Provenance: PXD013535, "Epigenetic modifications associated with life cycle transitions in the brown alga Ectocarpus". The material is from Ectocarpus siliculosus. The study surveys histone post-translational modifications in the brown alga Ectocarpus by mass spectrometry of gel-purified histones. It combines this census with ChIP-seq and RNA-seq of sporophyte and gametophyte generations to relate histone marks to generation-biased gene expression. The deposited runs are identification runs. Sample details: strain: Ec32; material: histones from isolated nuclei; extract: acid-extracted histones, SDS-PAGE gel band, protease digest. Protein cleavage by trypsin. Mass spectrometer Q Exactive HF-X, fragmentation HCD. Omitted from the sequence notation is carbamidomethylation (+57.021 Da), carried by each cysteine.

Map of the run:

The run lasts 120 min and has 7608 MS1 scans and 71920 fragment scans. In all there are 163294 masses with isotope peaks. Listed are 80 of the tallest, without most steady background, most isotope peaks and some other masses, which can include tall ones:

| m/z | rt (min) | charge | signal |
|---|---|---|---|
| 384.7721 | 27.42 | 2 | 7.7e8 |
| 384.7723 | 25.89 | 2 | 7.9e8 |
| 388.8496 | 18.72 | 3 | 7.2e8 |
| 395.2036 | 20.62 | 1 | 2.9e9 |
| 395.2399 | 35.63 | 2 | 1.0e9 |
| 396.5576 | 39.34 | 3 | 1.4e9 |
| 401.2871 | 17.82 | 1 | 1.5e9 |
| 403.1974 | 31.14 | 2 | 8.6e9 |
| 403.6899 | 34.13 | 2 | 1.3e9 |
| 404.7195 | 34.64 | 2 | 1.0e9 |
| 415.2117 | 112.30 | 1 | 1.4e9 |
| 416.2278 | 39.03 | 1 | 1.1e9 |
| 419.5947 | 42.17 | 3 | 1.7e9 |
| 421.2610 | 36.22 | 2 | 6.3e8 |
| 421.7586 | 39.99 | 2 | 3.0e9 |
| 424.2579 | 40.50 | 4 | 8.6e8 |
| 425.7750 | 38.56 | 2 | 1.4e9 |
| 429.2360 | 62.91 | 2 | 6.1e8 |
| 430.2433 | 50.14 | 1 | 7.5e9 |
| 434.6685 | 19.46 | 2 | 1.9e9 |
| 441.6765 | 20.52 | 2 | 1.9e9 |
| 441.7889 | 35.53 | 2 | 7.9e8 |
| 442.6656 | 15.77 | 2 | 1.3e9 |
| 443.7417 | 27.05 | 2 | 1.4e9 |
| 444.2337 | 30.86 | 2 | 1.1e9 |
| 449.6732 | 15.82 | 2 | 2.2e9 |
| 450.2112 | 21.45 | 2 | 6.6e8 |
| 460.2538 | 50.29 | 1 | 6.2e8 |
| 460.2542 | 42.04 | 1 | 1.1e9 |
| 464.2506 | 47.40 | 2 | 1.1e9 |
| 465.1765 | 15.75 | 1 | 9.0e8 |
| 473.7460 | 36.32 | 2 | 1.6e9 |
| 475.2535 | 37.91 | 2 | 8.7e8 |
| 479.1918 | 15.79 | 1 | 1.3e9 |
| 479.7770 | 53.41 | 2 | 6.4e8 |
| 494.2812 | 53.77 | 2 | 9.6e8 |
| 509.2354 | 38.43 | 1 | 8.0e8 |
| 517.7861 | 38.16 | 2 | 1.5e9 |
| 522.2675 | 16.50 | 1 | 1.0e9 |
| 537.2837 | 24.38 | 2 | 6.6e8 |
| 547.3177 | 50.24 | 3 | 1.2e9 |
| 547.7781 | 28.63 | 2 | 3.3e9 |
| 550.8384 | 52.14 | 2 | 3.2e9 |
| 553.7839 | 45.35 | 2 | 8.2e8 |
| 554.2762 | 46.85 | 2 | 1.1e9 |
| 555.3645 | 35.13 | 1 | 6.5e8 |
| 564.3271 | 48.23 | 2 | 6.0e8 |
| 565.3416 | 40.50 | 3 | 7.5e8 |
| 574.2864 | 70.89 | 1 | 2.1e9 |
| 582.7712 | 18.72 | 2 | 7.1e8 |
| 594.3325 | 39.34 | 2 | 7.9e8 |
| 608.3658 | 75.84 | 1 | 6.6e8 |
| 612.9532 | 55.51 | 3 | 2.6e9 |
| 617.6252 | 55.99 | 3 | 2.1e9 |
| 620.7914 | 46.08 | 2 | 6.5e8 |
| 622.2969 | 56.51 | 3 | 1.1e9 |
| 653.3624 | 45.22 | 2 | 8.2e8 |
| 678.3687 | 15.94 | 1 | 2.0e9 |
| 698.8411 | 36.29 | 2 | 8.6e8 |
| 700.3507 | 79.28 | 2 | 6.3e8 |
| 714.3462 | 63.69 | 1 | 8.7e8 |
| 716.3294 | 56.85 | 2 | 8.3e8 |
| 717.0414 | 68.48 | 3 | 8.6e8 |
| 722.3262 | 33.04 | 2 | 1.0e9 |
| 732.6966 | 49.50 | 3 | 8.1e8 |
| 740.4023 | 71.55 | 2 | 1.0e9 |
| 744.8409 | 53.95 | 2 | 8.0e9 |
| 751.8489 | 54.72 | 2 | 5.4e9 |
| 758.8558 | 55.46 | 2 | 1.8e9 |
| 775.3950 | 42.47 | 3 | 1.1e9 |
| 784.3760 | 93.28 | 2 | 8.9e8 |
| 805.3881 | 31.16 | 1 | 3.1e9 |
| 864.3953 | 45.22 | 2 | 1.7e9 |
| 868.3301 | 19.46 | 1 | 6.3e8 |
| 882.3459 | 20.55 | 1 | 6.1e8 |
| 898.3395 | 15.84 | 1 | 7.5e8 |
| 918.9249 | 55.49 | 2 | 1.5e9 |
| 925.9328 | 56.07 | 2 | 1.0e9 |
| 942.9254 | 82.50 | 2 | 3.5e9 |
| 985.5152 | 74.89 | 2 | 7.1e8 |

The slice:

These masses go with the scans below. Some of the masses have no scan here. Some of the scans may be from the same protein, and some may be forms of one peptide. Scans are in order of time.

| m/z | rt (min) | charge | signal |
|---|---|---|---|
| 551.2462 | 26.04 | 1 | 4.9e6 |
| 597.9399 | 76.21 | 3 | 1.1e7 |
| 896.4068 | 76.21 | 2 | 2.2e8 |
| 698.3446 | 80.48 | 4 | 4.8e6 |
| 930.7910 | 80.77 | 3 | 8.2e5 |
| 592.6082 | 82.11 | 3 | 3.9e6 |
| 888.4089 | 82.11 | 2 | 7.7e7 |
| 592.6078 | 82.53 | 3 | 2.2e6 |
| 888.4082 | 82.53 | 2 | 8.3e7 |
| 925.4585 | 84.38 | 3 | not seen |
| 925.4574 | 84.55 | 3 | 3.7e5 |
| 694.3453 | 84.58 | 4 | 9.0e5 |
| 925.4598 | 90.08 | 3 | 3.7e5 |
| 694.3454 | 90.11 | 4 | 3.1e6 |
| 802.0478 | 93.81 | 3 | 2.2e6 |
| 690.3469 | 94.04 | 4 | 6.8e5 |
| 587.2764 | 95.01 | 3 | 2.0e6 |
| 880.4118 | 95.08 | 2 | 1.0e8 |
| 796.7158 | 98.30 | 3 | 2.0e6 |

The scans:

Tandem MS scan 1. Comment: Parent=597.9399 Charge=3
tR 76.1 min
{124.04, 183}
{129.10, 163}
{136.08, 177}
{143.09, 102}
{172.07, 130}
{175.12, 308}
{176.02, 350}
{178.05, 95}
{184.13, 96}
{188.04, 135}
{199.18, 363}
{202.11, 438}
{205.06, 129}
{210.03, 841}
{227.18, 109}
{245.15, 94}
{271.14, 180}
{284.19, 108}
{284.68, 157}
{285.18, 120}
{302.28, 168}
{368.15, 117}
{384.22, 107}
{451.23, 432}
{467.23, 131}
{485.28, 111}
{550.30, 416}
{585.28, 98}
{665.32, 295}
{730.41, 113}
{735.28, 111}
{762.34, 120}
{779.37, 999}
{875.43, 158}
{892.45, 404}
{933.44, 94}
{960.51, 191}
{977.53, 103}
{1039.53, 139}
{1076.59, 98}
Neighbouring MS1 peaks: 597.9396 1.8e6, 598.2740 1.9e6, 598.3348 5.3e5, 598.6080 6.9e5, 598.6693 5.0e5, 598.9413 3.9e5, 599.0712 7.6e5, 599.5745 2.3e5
What each peak is:
mz,ion
175.12,y1
205.06,b2
451.23,y3
550.30,y4
665.32,y5
735.28,b7-H2O
762.34,y6-NH3
779.37,y6
875.43,y7-NH3
892.45,y7
1039.53,y8
First choice: GM[Oxidation]SIM[Oxidation]NSFINDVFER
Match confidence: 0.99
Other contenders: none
From: Histone H2B (Esi_0037_0094, D7FWI8)

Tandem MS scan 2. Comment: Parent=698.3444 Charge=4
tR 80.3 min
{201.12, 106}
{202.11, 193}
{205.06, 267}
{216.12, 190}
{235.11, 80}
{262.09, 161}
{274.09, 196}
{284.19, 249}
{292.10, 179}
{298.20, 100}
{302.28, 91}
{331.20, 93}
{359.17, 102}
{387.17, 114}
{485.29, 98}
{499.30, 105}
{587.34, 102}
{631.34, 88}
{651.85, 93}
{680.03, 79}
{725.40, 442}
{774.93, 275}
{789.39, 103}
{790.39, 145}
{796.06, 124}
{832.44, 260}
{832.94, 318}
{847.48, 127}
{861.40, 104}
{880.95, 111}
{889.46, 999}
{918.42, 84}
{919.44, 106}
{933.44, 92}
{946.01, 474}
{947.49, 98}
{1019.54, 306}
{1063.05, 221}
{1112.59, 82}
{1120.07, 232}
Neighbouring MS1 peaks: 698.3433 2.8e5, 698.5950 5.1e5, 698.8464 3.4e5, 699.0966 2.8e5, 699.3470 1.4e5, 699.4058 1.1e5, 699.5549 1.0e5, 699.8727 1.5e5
What each peak is:
mz,ion
201.12,int(SI)
205.06,b2
235.11,int(SF)
262.09,int(M[Oxidation]N)
274.09,b3-H2O
292.10,b3
331.20,y6++
387.17,b4-H2O
587.34,y11++
651.85,y12++
680.03,y18+++
725.40,y13++
774.93,y14++
796.06,y21+++
832.44,y15++
832.94,y15++ isotope
880.95,y16-NH3++
889.46,y16++
946.01,y17++
1019.54,y18++
1063.05,y19++
1120.07,y20++
First choice: GM[Oxidation]SIM[Oxidation]NSFINDVFERVAGESGKLTR
Match confidence: 0.99
Other contenders: none
From: Histone H2B (Esi_0037_0094, D7FWI8)

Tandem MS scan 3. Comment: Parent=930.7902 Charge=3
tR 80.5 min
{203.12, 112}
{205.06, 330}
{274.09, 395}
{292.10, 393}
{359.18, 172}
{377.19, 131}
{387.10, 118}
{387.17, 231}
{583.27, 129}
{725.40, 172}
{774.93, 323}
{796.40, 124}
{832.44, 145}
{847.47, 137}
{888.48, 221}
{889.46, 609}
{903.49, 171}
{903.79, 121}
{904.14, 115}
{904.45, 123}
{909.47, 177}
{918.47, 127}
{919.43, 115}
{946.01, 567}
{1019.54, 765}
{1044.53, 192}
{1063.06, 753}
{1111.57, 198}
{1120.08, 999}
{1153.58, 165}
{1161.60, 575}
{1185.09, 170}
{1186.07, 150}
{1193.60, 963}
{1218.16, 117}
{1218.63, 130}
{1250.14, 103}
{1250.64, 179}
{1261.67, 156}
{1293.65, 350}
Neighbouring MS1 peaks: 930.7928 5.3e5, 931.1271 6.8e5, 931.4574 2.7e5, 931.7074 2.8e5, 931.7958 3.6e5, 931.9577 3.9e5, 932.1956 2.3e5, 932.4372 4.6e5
Same neutral mass as scan 2, at another charge and at about the same time. Recurring here: scan 2's y13++, y14++, y15++, y16++, y17++, y18++, y19++ and y20++.
What each peak is:
mz,ion
205.06,b2
274.09,b3-H2O
292.10,b3
387.17,b4-H2O
725.40,y13++
774.93,y14++
832.44,y15++
847.47,y8
889.46,y16++
946.01,y17++
1019.54,y18++
1063.06,y19++
1111.57,y20-NH3++
1120.08,y20++
1161.60,y21-CH4SO++
1185.09,y21-NH3++
1193.60,y21++
1250.14,y22++
1250.64,y22++ isotope
1293.65,y23++
First choice: GM[Oxidation]SIM[Oxidation]NSFINDVFERVAGESGKLTR
Match confidence: 0.99
Other contenders: none
From: Histone H2B (Esi_0037_0094, D7FWI8)

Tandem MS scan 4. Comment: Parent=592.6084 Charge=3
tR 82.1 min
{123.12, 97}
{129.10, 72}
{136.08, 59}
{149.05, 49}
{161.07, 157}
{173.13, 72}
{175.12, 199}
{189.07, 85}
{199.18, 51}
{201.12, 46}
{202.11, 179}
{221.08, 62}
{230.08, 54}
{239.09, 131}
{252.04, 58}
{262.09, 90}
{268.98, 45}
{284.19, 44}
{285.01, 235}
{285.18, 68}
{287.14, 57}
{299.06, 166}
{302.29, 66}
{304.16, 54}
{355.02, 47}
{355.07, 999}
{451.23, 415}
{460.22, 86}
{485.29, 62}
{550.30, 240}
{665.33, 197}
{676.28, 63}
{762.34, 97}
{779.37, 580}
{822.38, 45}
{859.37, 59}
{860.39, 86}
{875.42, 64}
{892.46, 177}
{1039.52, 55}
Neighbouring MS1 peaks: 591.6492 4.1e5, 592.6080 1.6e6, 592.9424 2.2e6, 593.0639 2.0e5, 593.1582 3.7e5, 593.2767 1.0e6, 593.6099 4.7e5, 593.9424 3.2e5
Against scan 1, this peptide measures about 15.99 Da lighter. Recurring here: that scan's y1, y3, y4, y5, y6, y7 and y8. Moved by the same mass: scan 1's b2 to 189.07.
What each peak is:
mz,ion
161.07,a2
173.13,int(SI-CO)
175.12,y1
189.07,b2
201.12,int(SI)
230.08,int(ND)
262.09,int(M[Oxidation]N)
287.14,y2-NH3
304.16,y2
451.23,y3
550.30,y4
665.33,y5
762.34,y6-NH3
779.37,y6
875.42,y7-NH3
892.46,y7
1039.52,y8
First choice: GMSIM[Oxidation]NSFINDVFER
Match confidence: 0.95
Other contenders: GM[Oxidation]SIMNSFINDVFER, probability 0.05
From: Histone H2B (Esi_0037_0094, D7FWI8)

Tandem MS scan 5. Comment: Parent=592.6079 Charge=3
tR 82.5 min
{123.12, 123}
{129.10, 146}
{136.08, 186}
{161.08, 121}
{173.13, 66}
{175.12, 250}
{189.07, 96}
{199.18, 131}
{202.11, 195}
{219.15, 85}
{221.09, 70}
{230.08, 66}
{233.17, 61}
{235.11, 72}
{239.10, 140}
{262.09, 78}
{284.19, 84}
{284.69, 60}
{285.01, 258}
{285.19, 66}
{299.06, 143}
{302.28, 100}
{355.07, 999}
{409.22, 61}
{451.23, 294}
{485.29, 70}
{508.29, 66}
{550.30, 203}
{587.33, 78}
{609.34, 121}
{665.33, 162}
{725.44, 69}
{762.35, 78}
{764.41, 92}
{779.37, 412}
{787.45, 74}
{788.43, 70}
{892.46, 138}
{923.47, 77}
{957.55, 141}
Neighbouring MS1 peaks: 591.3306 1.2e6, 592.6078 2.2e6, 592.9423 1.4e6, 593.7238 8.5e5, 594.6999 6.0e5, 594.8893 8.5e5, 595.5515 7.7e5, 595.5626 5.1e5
The same precursor as scan 4 and at about the same time. Recurring here: that scan's b2, y1, y3, y4, y5, y6 and y7.
What each peak is:
mz,ion
161.08,a2
175.12,y1
189.07,b2
451.23,y3
550.30,y4
665.33,y5
762.35,y6-NH3
779.37,y6
892.46,y7
First choice: GMSIM[Oxidation]NSFINDVFER
Match confidence: 0.95
Other contenders: GM[Oxidation]SIMNSFINDVFER, probability 0.05
From: Histone H2B (Esi_0037_0094, D7FWI8)
Probably co-isolated: VFYRDIEQLTVYAR/3 at m/z 591.65, with y3 409.22, y4 508.29, y5 609.34, b7 923.47

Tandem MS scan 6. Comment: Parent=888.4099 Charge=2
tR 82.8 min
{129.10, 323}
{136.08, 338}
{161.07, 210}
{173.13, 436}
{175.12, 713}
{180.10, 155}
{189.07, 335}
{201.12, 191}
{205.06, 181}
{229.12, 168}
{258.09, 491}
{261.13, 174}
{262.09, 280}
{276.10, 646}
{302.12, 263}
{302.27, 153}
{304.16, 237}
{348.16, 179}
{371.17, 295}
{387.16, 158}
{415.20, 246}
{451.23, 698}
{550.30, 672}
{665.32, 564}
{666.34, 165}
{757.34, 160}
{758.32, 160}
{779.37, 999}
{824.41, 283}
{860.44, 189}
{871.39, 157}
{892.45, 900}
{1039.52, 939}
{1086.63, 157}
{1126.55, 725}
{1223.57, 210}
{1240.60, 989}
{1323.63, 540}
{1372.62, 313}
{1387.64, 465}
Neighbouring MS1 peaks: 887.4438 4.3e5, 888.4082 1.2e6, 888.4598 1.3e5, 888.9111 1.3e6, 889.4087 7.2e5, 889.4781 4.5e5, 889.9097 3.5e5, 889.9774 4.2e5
Same neutral mass as scan 4, in a different charge state. Recurring here: scan 4's y1, y2, y3, y4, y5, y6, y7 and y8.
What each peak is:
mz,ion
161.07,a2
173.13,int(SI-CO)
175.12,y1
189.07,b2
201.12,int(SI)
258.09,b3-H2O
261.13,int(IM[Oxidation])
262.09,int(M[Oxidation]N)
276.10,b3
304.16,y2
348.16,int(SIM[Oxidation])
371.17,b4-H2O
451.23,y3
550.30,y4
665.32,y5
779.37,y6
892.45,y7
1039.52,y8
1126.55,y9
1223.57,y10-NH3
1240.60,y10
1323.63,y11-CH4SO
1387.64,y11
First choice: GMSIM[Oxidation]NSFINDVFER
Match confidence: 0.99
Other contenders: none
From: Histone H2B (Esi_0037_0094, D7FWI8)

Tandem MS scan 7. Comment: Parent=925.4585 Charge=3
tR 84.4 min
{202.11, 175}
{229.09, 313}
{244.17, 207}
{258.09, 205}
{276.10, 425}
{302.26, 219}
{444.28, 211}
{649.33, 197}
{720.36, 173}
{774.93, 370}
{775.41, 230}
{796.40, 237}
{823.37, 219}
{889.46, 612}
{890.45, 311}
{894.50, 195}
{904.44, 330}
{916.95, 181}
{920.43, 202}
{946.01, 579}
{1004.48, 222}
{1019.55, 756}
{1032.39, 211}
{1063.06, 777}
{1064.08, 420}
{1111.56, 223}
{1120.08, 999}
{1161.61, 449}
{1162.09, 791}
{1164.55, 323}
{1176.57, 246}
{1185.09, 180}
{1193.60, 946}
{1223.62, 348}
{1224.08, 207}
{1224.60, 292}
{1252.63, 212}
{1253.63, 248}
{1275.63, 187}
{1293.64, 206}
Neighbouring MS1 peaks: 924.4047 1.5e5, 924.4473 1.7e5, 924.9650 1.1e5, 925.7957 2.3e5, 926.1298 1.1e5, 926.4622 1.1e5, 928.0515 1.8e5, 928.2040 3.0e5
Relative to scan 2, the neutral mass is about 15.99 Da lighter. Shared peaks include scan 2's y14++, y16++, y17++, y18++, y19++ and y20++. Shifted by that mass: scan 2's b3 to 276.10.
What each peak is:
mz,ion
258.09,b3-H2O
276.10,b3
774.93,y14++
889.46,y16++
920.43,b16-NH3++
946.01,y17++
1019.55,y18++
1063.06,y19++
1111.56,y20-NH3++
1120.08,y20++
1185.09,y21-NH3++
1193.60,y21++
1293.64,y23++
First choice: GMSIM[Oxidation]NSFINDVFERVAGESGKLTR
Match confidence: 0.90
Other contenders: none
From: Histone H2B (Esi_0037_0094, D7FWI8)

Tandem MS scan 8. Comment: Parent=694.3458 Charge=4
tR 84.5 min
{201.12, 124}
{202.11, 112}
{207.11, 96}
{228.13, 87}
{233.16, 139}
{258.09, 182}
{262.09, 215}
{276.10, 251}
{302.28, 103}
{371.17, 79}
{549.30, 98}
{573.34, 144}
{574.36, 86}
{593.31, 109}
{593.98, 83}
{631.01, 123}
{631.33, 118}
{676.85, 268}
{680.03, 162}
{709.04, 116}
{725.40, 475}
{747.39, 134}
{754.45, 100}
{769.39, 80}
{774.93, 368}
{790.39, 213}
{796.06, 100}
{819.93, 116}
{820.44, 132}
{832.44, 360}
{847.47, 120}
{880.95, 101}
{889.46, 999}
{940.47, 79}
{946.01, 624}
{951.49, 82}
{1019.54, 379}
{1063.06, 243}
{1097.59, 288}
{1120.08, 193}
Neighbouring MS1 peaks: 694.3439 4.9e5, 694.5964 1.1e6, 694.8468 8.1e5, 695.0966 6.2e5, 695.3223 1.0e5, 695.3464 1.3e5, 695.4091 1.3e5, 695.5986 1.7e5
The same neutral mass as scan 7, at another charge and at about the same time. The peaks in common include that scan's b3, y14++, y16++, y17++, y18++, y19++ and y20++.
What each peak is:
mz,ion
201.12,int(SI)
228.13,int(IN)
258.09,b3-H2O
262.09,int(M[Oxidation]N)
276.10,b3
371.17,b4-H2O
574.36,y5
593.31,y16+++
631.01,y17+++
680.03,y18+++
709.04,y19+++
725.40,y13++
774.93,y14++
796.06,y21+++
832.44,y15++
847.47,y8
880.95,y16-NH3++
889.46,y16++
946.01,y17++
1019.54,y18++
1063.06,y19++
1120.08,y20++
First choice: GMSIM[Oxidation]NSFINDVFERVAGESGKLTR
Match confidence: 0.99
Other contenders: none
From: Histone H2B (Esi_0037_0094, D7FWI8)

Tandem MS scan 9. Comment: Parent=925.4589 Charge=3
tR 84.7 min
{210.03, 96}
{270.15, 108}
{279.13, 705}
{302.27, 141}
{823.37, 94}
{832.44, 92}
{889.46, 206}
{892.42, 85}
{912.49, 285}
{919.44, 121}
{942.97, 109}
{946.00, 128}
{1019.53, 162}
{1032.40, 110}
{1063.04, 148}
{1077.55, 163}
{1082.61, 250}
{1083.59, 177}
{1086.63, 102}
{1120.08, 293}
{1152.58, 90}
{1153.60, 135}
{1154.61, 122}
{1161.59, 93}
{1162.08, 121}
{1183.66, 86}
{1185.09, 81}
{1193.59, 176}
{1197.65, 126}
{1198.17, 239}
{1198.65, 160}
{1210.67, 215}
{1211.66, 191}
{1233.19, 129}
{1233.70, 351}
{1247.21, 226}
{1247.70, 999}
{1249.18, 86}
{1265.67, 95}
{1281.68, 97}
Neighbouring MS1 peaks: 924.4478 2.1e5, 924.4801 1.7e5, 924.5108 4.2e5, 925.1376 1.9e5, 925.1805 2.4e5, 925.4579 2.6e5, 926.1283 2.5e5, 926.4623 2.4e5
Same neutral mass as scan 8, at another charge and at about the same time. Recurring here: scan 8's y15++, y16++, y17++, y18++, y19++ and y20++.
What each peak is:
mz,ion
832.44,y15++
889.46,y16++
919.44,p-H2O+++
946.00,y17++
1019.53,y18++
1063.04,y19++
1120.08,y20++
1161.59,y21-CH4SO++
1185.09,y21-NH3++
1193.59,y21++
First choice: GMSIM[Oxidation]NSFINDVFERVAGESGKLTR
Match confidence: 0.85
Other contenders: none
From: Histone H2B (Esi_0037_0094, D7FWI8)

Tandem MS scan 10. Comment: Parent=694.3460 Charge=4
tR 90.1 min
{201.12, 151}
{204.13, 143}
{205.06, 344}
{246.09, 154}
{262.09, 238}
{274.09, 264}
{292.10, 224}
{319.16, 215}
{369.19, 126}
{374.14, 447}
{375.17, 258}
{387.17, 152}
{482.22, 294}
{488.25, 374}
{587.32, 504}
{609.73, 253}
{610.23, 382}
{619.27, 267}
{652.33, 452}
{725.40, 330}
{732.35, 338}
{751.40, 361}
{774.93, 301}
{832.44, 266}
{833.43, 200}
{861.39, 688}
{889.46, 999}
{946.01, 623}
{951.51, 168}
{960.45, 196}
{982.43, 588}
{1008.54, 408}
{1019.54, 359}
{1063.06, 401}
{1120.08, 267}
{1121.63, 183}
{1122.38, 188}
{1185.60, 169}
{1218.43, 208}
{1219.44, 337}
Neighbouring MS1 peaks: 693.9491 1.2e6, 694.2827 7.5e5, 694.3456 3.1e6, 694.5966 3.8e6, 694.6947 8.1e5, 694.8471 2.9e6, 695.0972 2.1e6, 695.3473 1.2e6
Same neutral mass as scan 9, in a different charge state, but 5 min later. A modification may sit on another residue here, which would move the fragments between the two sites. The peaks in common include that scan's y15++, y16++, y17++, y18++, y19++ and y20++.
What each peak is:
mz,ion
205.06,b2
274.09,b3-H2O
292.10,b3
387.17,b4-H2O
725.40,y13++
774.93,y14++
832.44,y15++
889.46,y16++
946.01,y17++
1019.54,y18++
1063.06,y19++
1120.08,y20++
1185.60,y21++
First choice: GM[Oxidation]SIMNSFINDVFERVAGESGKLTR
Match confidence: 0.90
Other contenders: none
From: Histone H2B (Esi_0037_0094, D7FWI8)

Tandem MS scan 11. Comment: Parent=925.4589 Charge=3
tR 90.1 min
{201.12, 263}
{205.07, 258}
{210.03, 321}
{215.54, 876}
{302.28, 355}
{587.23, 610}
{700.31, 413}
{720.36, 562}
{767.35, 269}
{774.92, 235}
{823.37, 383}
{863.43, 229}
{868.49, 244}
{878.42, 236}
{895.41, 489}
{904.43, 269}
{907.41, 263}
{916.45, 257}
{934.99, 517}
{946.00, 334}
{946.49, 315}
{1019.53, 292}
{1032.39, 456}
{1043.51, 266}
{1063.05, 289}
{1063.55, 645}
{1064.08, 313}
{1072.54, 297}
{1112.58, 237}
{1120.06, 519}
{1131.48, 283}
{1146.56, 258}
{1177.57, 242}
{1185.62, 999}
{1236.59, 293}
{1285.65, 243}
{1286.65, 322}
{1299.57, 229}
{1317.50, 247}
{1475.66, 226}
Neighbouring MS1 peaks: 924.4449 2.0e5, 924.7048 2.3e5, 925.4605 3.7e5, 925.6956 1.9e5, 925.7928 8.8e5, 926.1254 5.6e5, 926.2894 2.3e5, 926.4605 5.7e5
The same precursor as scan 9, but 5 min later. A modification may sit on another residue here, which would move the fragments between the two sites. The peaks in common include scan 9's y17++, y18++, y19++ and y20++.
What each peak is:
mz,ion
205.07,b2
774.92,y14++
946.00,y17++
1019.53,y18++
1063.05,y19++
1063.55,y19++ isotope
1120.06,y20++
1185.62,y21++
1285.65,y23++
First choice: GM[Oxidation]SIMNSFINDVFERVAGESGKLTR
Match confidence: 0.85
Other contenders: GMSIM[Oxidation]NSFINDVFERVAGESGKLTR, probability 0.05
From: Histone H2B (Esi_0037_0094, D7FWI8)

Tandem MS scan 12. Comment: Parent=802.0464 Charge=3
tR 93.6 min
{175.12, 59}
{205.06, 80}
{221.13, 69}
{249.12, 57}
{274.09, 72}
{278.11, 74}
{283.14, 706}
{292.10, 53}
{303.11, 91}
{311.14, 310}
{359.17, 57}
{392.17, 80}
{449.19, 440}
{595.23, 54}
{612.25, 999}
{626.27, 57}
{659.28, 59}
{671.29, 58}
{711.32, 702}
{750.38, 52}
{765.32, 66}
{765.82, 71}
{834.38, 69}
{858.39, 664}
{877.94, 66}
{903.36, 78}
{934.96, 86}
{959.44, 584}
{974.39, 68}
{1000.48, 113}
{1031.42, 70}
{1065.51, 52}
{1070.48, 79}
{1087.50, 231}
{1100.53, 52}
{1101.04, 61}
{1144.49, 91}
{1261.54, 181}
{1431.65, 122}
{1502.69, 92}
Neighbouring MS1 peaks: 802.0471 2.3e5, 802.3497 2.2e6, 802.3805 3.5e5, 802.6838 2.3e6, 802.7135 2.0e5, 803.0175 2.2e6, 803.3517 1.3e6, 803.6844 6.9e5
Compared with scan 11, this peptide measures about 370.24 Da lighter. The peaks in common include that scan's b2. Shifted by that mass, divided by the ion's charge: scan 11's y19++ to 877.94 (y16++ here), y20++ to 934.96 (y17++ here), y21++ to 1000.48 (y18++ here).
What each peak is:
mz,ion
205.06,b2
274.09,b3-H2O
292.10,b3
877.94,y16++
934.96,y17++
1000.48,y18++
First choice: GM[Oxidation]SIMNSFINDVFERVAGESGK
Match confidence: 0.60
Other contenders: none
From: Histone H2B (Esi_0037_0094, D7FWI8), if the peptide is right

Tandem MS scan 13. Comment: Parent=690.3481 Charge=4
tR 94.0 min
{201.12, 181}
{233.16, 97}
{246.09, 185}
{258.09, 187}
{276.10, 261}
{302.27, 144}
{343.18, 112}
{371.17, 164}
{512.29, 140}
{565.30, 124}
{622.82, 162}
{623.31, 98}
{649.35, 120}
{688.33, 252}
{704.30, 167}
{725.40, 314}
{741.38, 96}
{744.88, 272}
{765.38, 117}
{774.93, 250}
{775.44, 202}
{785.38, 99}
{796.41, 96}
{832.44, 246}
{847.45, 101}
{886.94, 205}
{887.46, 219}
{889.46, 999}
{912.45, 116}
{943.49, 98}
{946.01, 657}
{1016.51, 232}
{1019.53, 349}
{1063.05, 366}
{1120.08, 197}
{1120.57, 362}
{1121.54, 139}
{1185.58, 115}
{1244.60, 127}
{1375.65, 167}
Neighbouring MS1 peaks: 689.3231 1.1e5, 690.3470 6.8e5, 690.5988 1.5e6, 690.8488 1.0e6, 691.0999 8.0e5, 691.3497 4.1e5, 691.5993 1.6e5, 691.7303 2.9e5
Compared with scan 7, this peptide measures about 15.99 Da lighter. Shared peaks include scan 7's b3, y14++, y16++, y17++, y18++, y19++ and y20++.
What each peak is:
mz,ion
201.12,int(SI)
246.09,int(MN)
258.09,b3-H2O
276.10,b3
371.17,b4-H2O
725.40,y13++
774.93,y14++
832.44,y15++
847.45,y8
889.46,y16++
946.01,y17++
1019.53,y18++
1063.05,y19++
1120.08,y20++
1120.57,y20++ isotope
1185.58,b22++
First choice: GMSIMNSFINDVFERVAGESGKLTR
Match confidence: 0.90
Other contenders: none
From: Histone H2B (Esi_0037_0094, D7FWI8)

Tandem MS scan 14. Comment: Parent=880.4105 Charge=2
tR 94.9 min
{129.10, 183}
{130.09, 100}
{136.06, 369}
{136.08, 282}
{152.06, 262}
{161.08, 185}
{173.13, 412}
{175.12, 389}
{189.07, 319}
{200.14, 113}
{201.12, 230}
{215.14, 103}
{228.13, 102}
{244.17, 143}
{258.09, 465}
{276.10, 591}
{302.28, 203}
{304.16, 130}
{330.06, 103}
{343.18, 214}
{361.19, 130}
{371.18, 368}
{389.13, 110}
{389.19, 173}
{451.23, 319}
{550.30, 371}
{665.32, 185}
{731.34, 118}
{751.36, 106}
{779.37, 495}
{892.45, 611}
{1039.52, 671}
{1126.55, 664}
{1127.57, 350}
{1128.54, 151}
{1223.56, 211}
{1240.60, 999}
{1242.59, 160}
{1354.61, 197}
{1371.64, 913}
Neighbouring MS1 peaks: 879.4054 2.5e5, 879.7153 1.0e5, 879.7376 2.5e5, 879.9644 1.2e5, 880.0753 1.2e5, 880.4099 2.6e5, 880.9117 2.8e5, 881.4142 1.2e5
Compared with scan 5, the neutral mass is about 16.00 Da lighter. Shared peaks include scan 5's b2, y1, y3, y4, y5, y6 and y7.
What each peak is:
mz,ion
161.08,a2
173.13,int(SI-CO)
175.12,y1
189.07,b2
200.14,int(IN-CO)
201.12,int(SI)
228.13,int(IN)
258.09,b3-H2O
276.10,b3
304.16,y2
361.19,a4
371.18,b4-H2O
389.19,b4
451.23,y3
550.30,y4
665.32,y5
779.37,y6
892.45,y7
1039.52,y8
1126.55,y9
1223.56,y10-NH3
1240.60,y10
1354.61,y11-NH3
1371.64,y11
First choice: GMSIMNSFINDVFER
Match confidence: 0.99
Other contenders: none
From: Histone H2B (Esi_0037_0094, D7FWI8)

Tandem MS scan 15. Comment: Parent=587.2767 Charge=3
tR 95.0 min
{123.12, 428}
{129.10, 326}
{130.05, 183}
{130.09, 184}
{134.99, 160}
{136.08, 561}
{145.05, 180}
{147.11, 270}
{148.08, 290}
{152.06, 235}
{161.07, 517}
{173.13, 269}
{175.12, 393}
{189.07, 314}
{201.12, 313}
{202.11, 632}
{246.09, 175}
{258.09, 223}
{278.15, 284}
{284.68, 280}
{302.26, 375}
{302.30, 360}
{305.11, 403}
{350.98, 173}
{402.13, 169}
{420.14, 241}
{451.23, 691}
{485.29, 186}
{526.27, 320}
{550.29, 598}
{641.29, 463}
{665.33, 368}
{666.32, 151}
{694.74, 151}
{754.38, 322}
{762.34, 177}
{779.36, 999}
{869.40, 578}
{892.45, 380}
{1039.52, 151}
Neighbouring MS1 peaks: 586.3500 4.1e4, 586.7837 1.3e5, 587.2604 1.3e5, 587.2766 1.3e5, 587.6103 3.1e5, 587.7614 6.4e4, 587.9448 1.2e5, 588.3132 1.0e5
The same neutral mass as scan 14, in a different charge state and at about the same time. Shared peaks include scan 14's b2, y1, y3, y4, y5, y6, y7 and y8.
What each peak is:
mz,ion
161.07,a2
175.12,y1
189.07,b2
258.09,b3-H2O
451.23,y3
550.29,y4
665.33,y5
762.34,y6-NH3
779.36,y6
892.45,y7
1039.52,y8
First choice: GMSIMNSFINDVFER
Match confidence: 0.99
Other contenders: none
From: Histone H2B (Esi_0037_0094, D7FWI8)

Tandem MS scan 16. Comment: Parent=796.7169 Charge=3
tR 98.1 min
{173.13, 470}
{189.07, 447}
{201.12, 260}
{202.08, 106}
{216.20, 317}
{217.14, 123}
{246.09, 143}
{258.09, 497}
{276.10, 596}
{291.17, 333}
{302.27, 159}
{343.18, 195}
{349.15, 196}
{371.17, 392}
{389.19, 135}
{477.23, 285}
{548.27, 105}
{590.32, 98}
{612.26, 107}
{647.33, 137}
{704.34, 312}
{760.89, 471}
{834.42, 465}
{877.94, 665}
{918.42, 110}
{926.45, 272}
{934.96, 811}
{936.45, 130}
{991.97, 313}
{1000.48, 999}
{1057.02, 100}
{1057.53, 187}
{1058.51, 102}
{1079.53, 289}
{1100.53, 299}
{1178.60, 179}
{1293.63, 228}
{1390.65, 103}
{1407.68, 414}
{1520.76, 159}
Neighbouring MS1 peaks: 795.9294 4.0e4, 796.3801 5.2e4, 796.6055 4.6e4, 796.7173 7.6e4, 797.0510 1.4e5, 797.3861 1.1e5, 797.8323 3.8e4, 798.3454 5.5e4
Compared with scan 13, the neutral mass is about 370.23 Da lighter. Shared peaks include that scan's b3. Moved by the same mass, divided by the ion's charge: that scan's y8 to 477.23 (y5 here), y16++ to 704.34 (y13++ here), y17++ to 760.89 (y14++ here), y18++ to 834.42 (y15++ here), y19++ to 877.94 (y16++ here).
What each peak is:
mz,ion
173.13,int(SI-CO)
189.07,b2
201.12,int(SI)
202.08,int(NS)
246.09,int(MN)
258.09,b3-H2O
276.10,b3
291.17,y3
349.15,int(NSF)
371.17,b4-H2O
389.19,b4
477.23,y5
548.27,y6
647.33,y7
704.34,y13++
760.89,y14++
834.42,y15++
877.94,y16++
926.45,y17-NH3++
934.96,y17++
991.97,y18-NH3++
1000.48,y18++
1057.02,y19++
1079.53,y10
1100.53,y20++
1178.60,y11
1293.63,y12
1390.65,y13-NH3
1407.68,y13
1520.76,y14
First choice: GMSIMNSFINDVFERVAGESGK
Match confidence: 0.99
Other contenders: none
From: Histone H2B (Esi_0037_0094, D7FWI8)

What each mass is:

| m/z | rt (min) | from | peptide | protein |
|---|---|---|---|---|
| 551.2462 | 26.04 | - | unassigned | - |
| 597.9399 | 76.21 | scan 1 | GM[Oxidation]SIM[Oxidation]NSFINDVFER | Histone H2B (D7FWI8) |
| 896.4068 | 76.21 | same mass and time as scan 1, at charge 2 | GM[Oxidation]SIM[Oxidation]NSFINDVFER | Histone H2B (D7FWI8) |
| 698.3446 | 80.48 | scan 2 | GM[Oxidation]SIM[Oxidation]NSFINDVFERVAGESGKLTR | Histone H2B (D7FWI8) |
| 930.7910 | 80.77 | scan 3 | GM[Oxidation]SIM[Oxidation]NSFINDVFERVAGESGKLTR | Histone H2B (D7FWI8) |
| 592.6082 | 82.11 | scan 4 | GMSIM[Oxidation]NSFINDVFER (site uncertain) | Histone H2B (D7FWI8) |
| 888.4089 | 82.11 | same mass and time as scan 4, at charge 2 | GMSIM[Oxidation]NSFINDVFER (site uncertain) | Histone H2B (D7FWI8) |
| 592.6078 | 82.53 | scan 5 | GMSIM[Oxidation]NSFINDVFER (site uncertain) | Histone H2B (D7FWI8) |
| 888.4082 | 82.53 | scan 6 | GMSIM[Oxidation]NSFINDVFER | Histone H2B (D7FWI8) |
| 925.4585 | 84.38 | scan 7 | GMSIM[Oxidation]NSFINDVFERVAGESGKLTR | Histone H2B (D7FWI8) |
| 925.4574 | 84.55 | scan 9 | GMSIM[Oxidation]NSFINDVFERVAGESGKLTR | Histone H2B (D7FWI8) |
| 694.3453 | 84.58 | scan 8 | GMSIM[Oxidation]NSFINDVFERVAGESGKLTR | Histone H2B (D7FWI8) |
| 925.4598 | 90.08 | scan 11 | GM[Oxidation]SIMNSFINDVFERVAGESGKLTR (site uncertain) | Histone H2B (D7FWI8) |
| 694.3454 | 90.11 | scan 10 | GM[Oxidation]SIMNSFINDVFERVAGESGKLTR | Histone H2B (D7FWI8) |
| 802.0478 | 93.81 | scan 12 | GM[Oxidation]SIMNSFINDVFERVAGESGK (uncertain) | Histone H2B (D7FWI8), if the peptide is right |
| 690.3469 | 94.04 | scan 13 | GMSIMNSFINDVFERVAGESGKLTR | Histone H2B (D7FWI8) |
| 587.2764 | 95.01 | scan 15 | GMSIMNSFINDVFER | Histone H2B (D7FWI8) |
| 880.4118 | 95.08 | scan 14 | GMSIMNSFINDVFER | Histone H2B (D7FWI8) |
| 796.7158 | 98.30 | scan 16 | GMSIMNSFINDVFERVAGESGK | Histone H2B (D7FWI8) |

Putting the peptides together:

- Scans 1, 2, 3, 4, 5, 6, 7, 8, 9, 10, 11, 13, 14, 15 and 16: 3 peptides of Histone H2B (Esi_0037_0094, D7FWI8). These scans cover residues 50-74 of its 116 residues. Scan 12 may belong here too.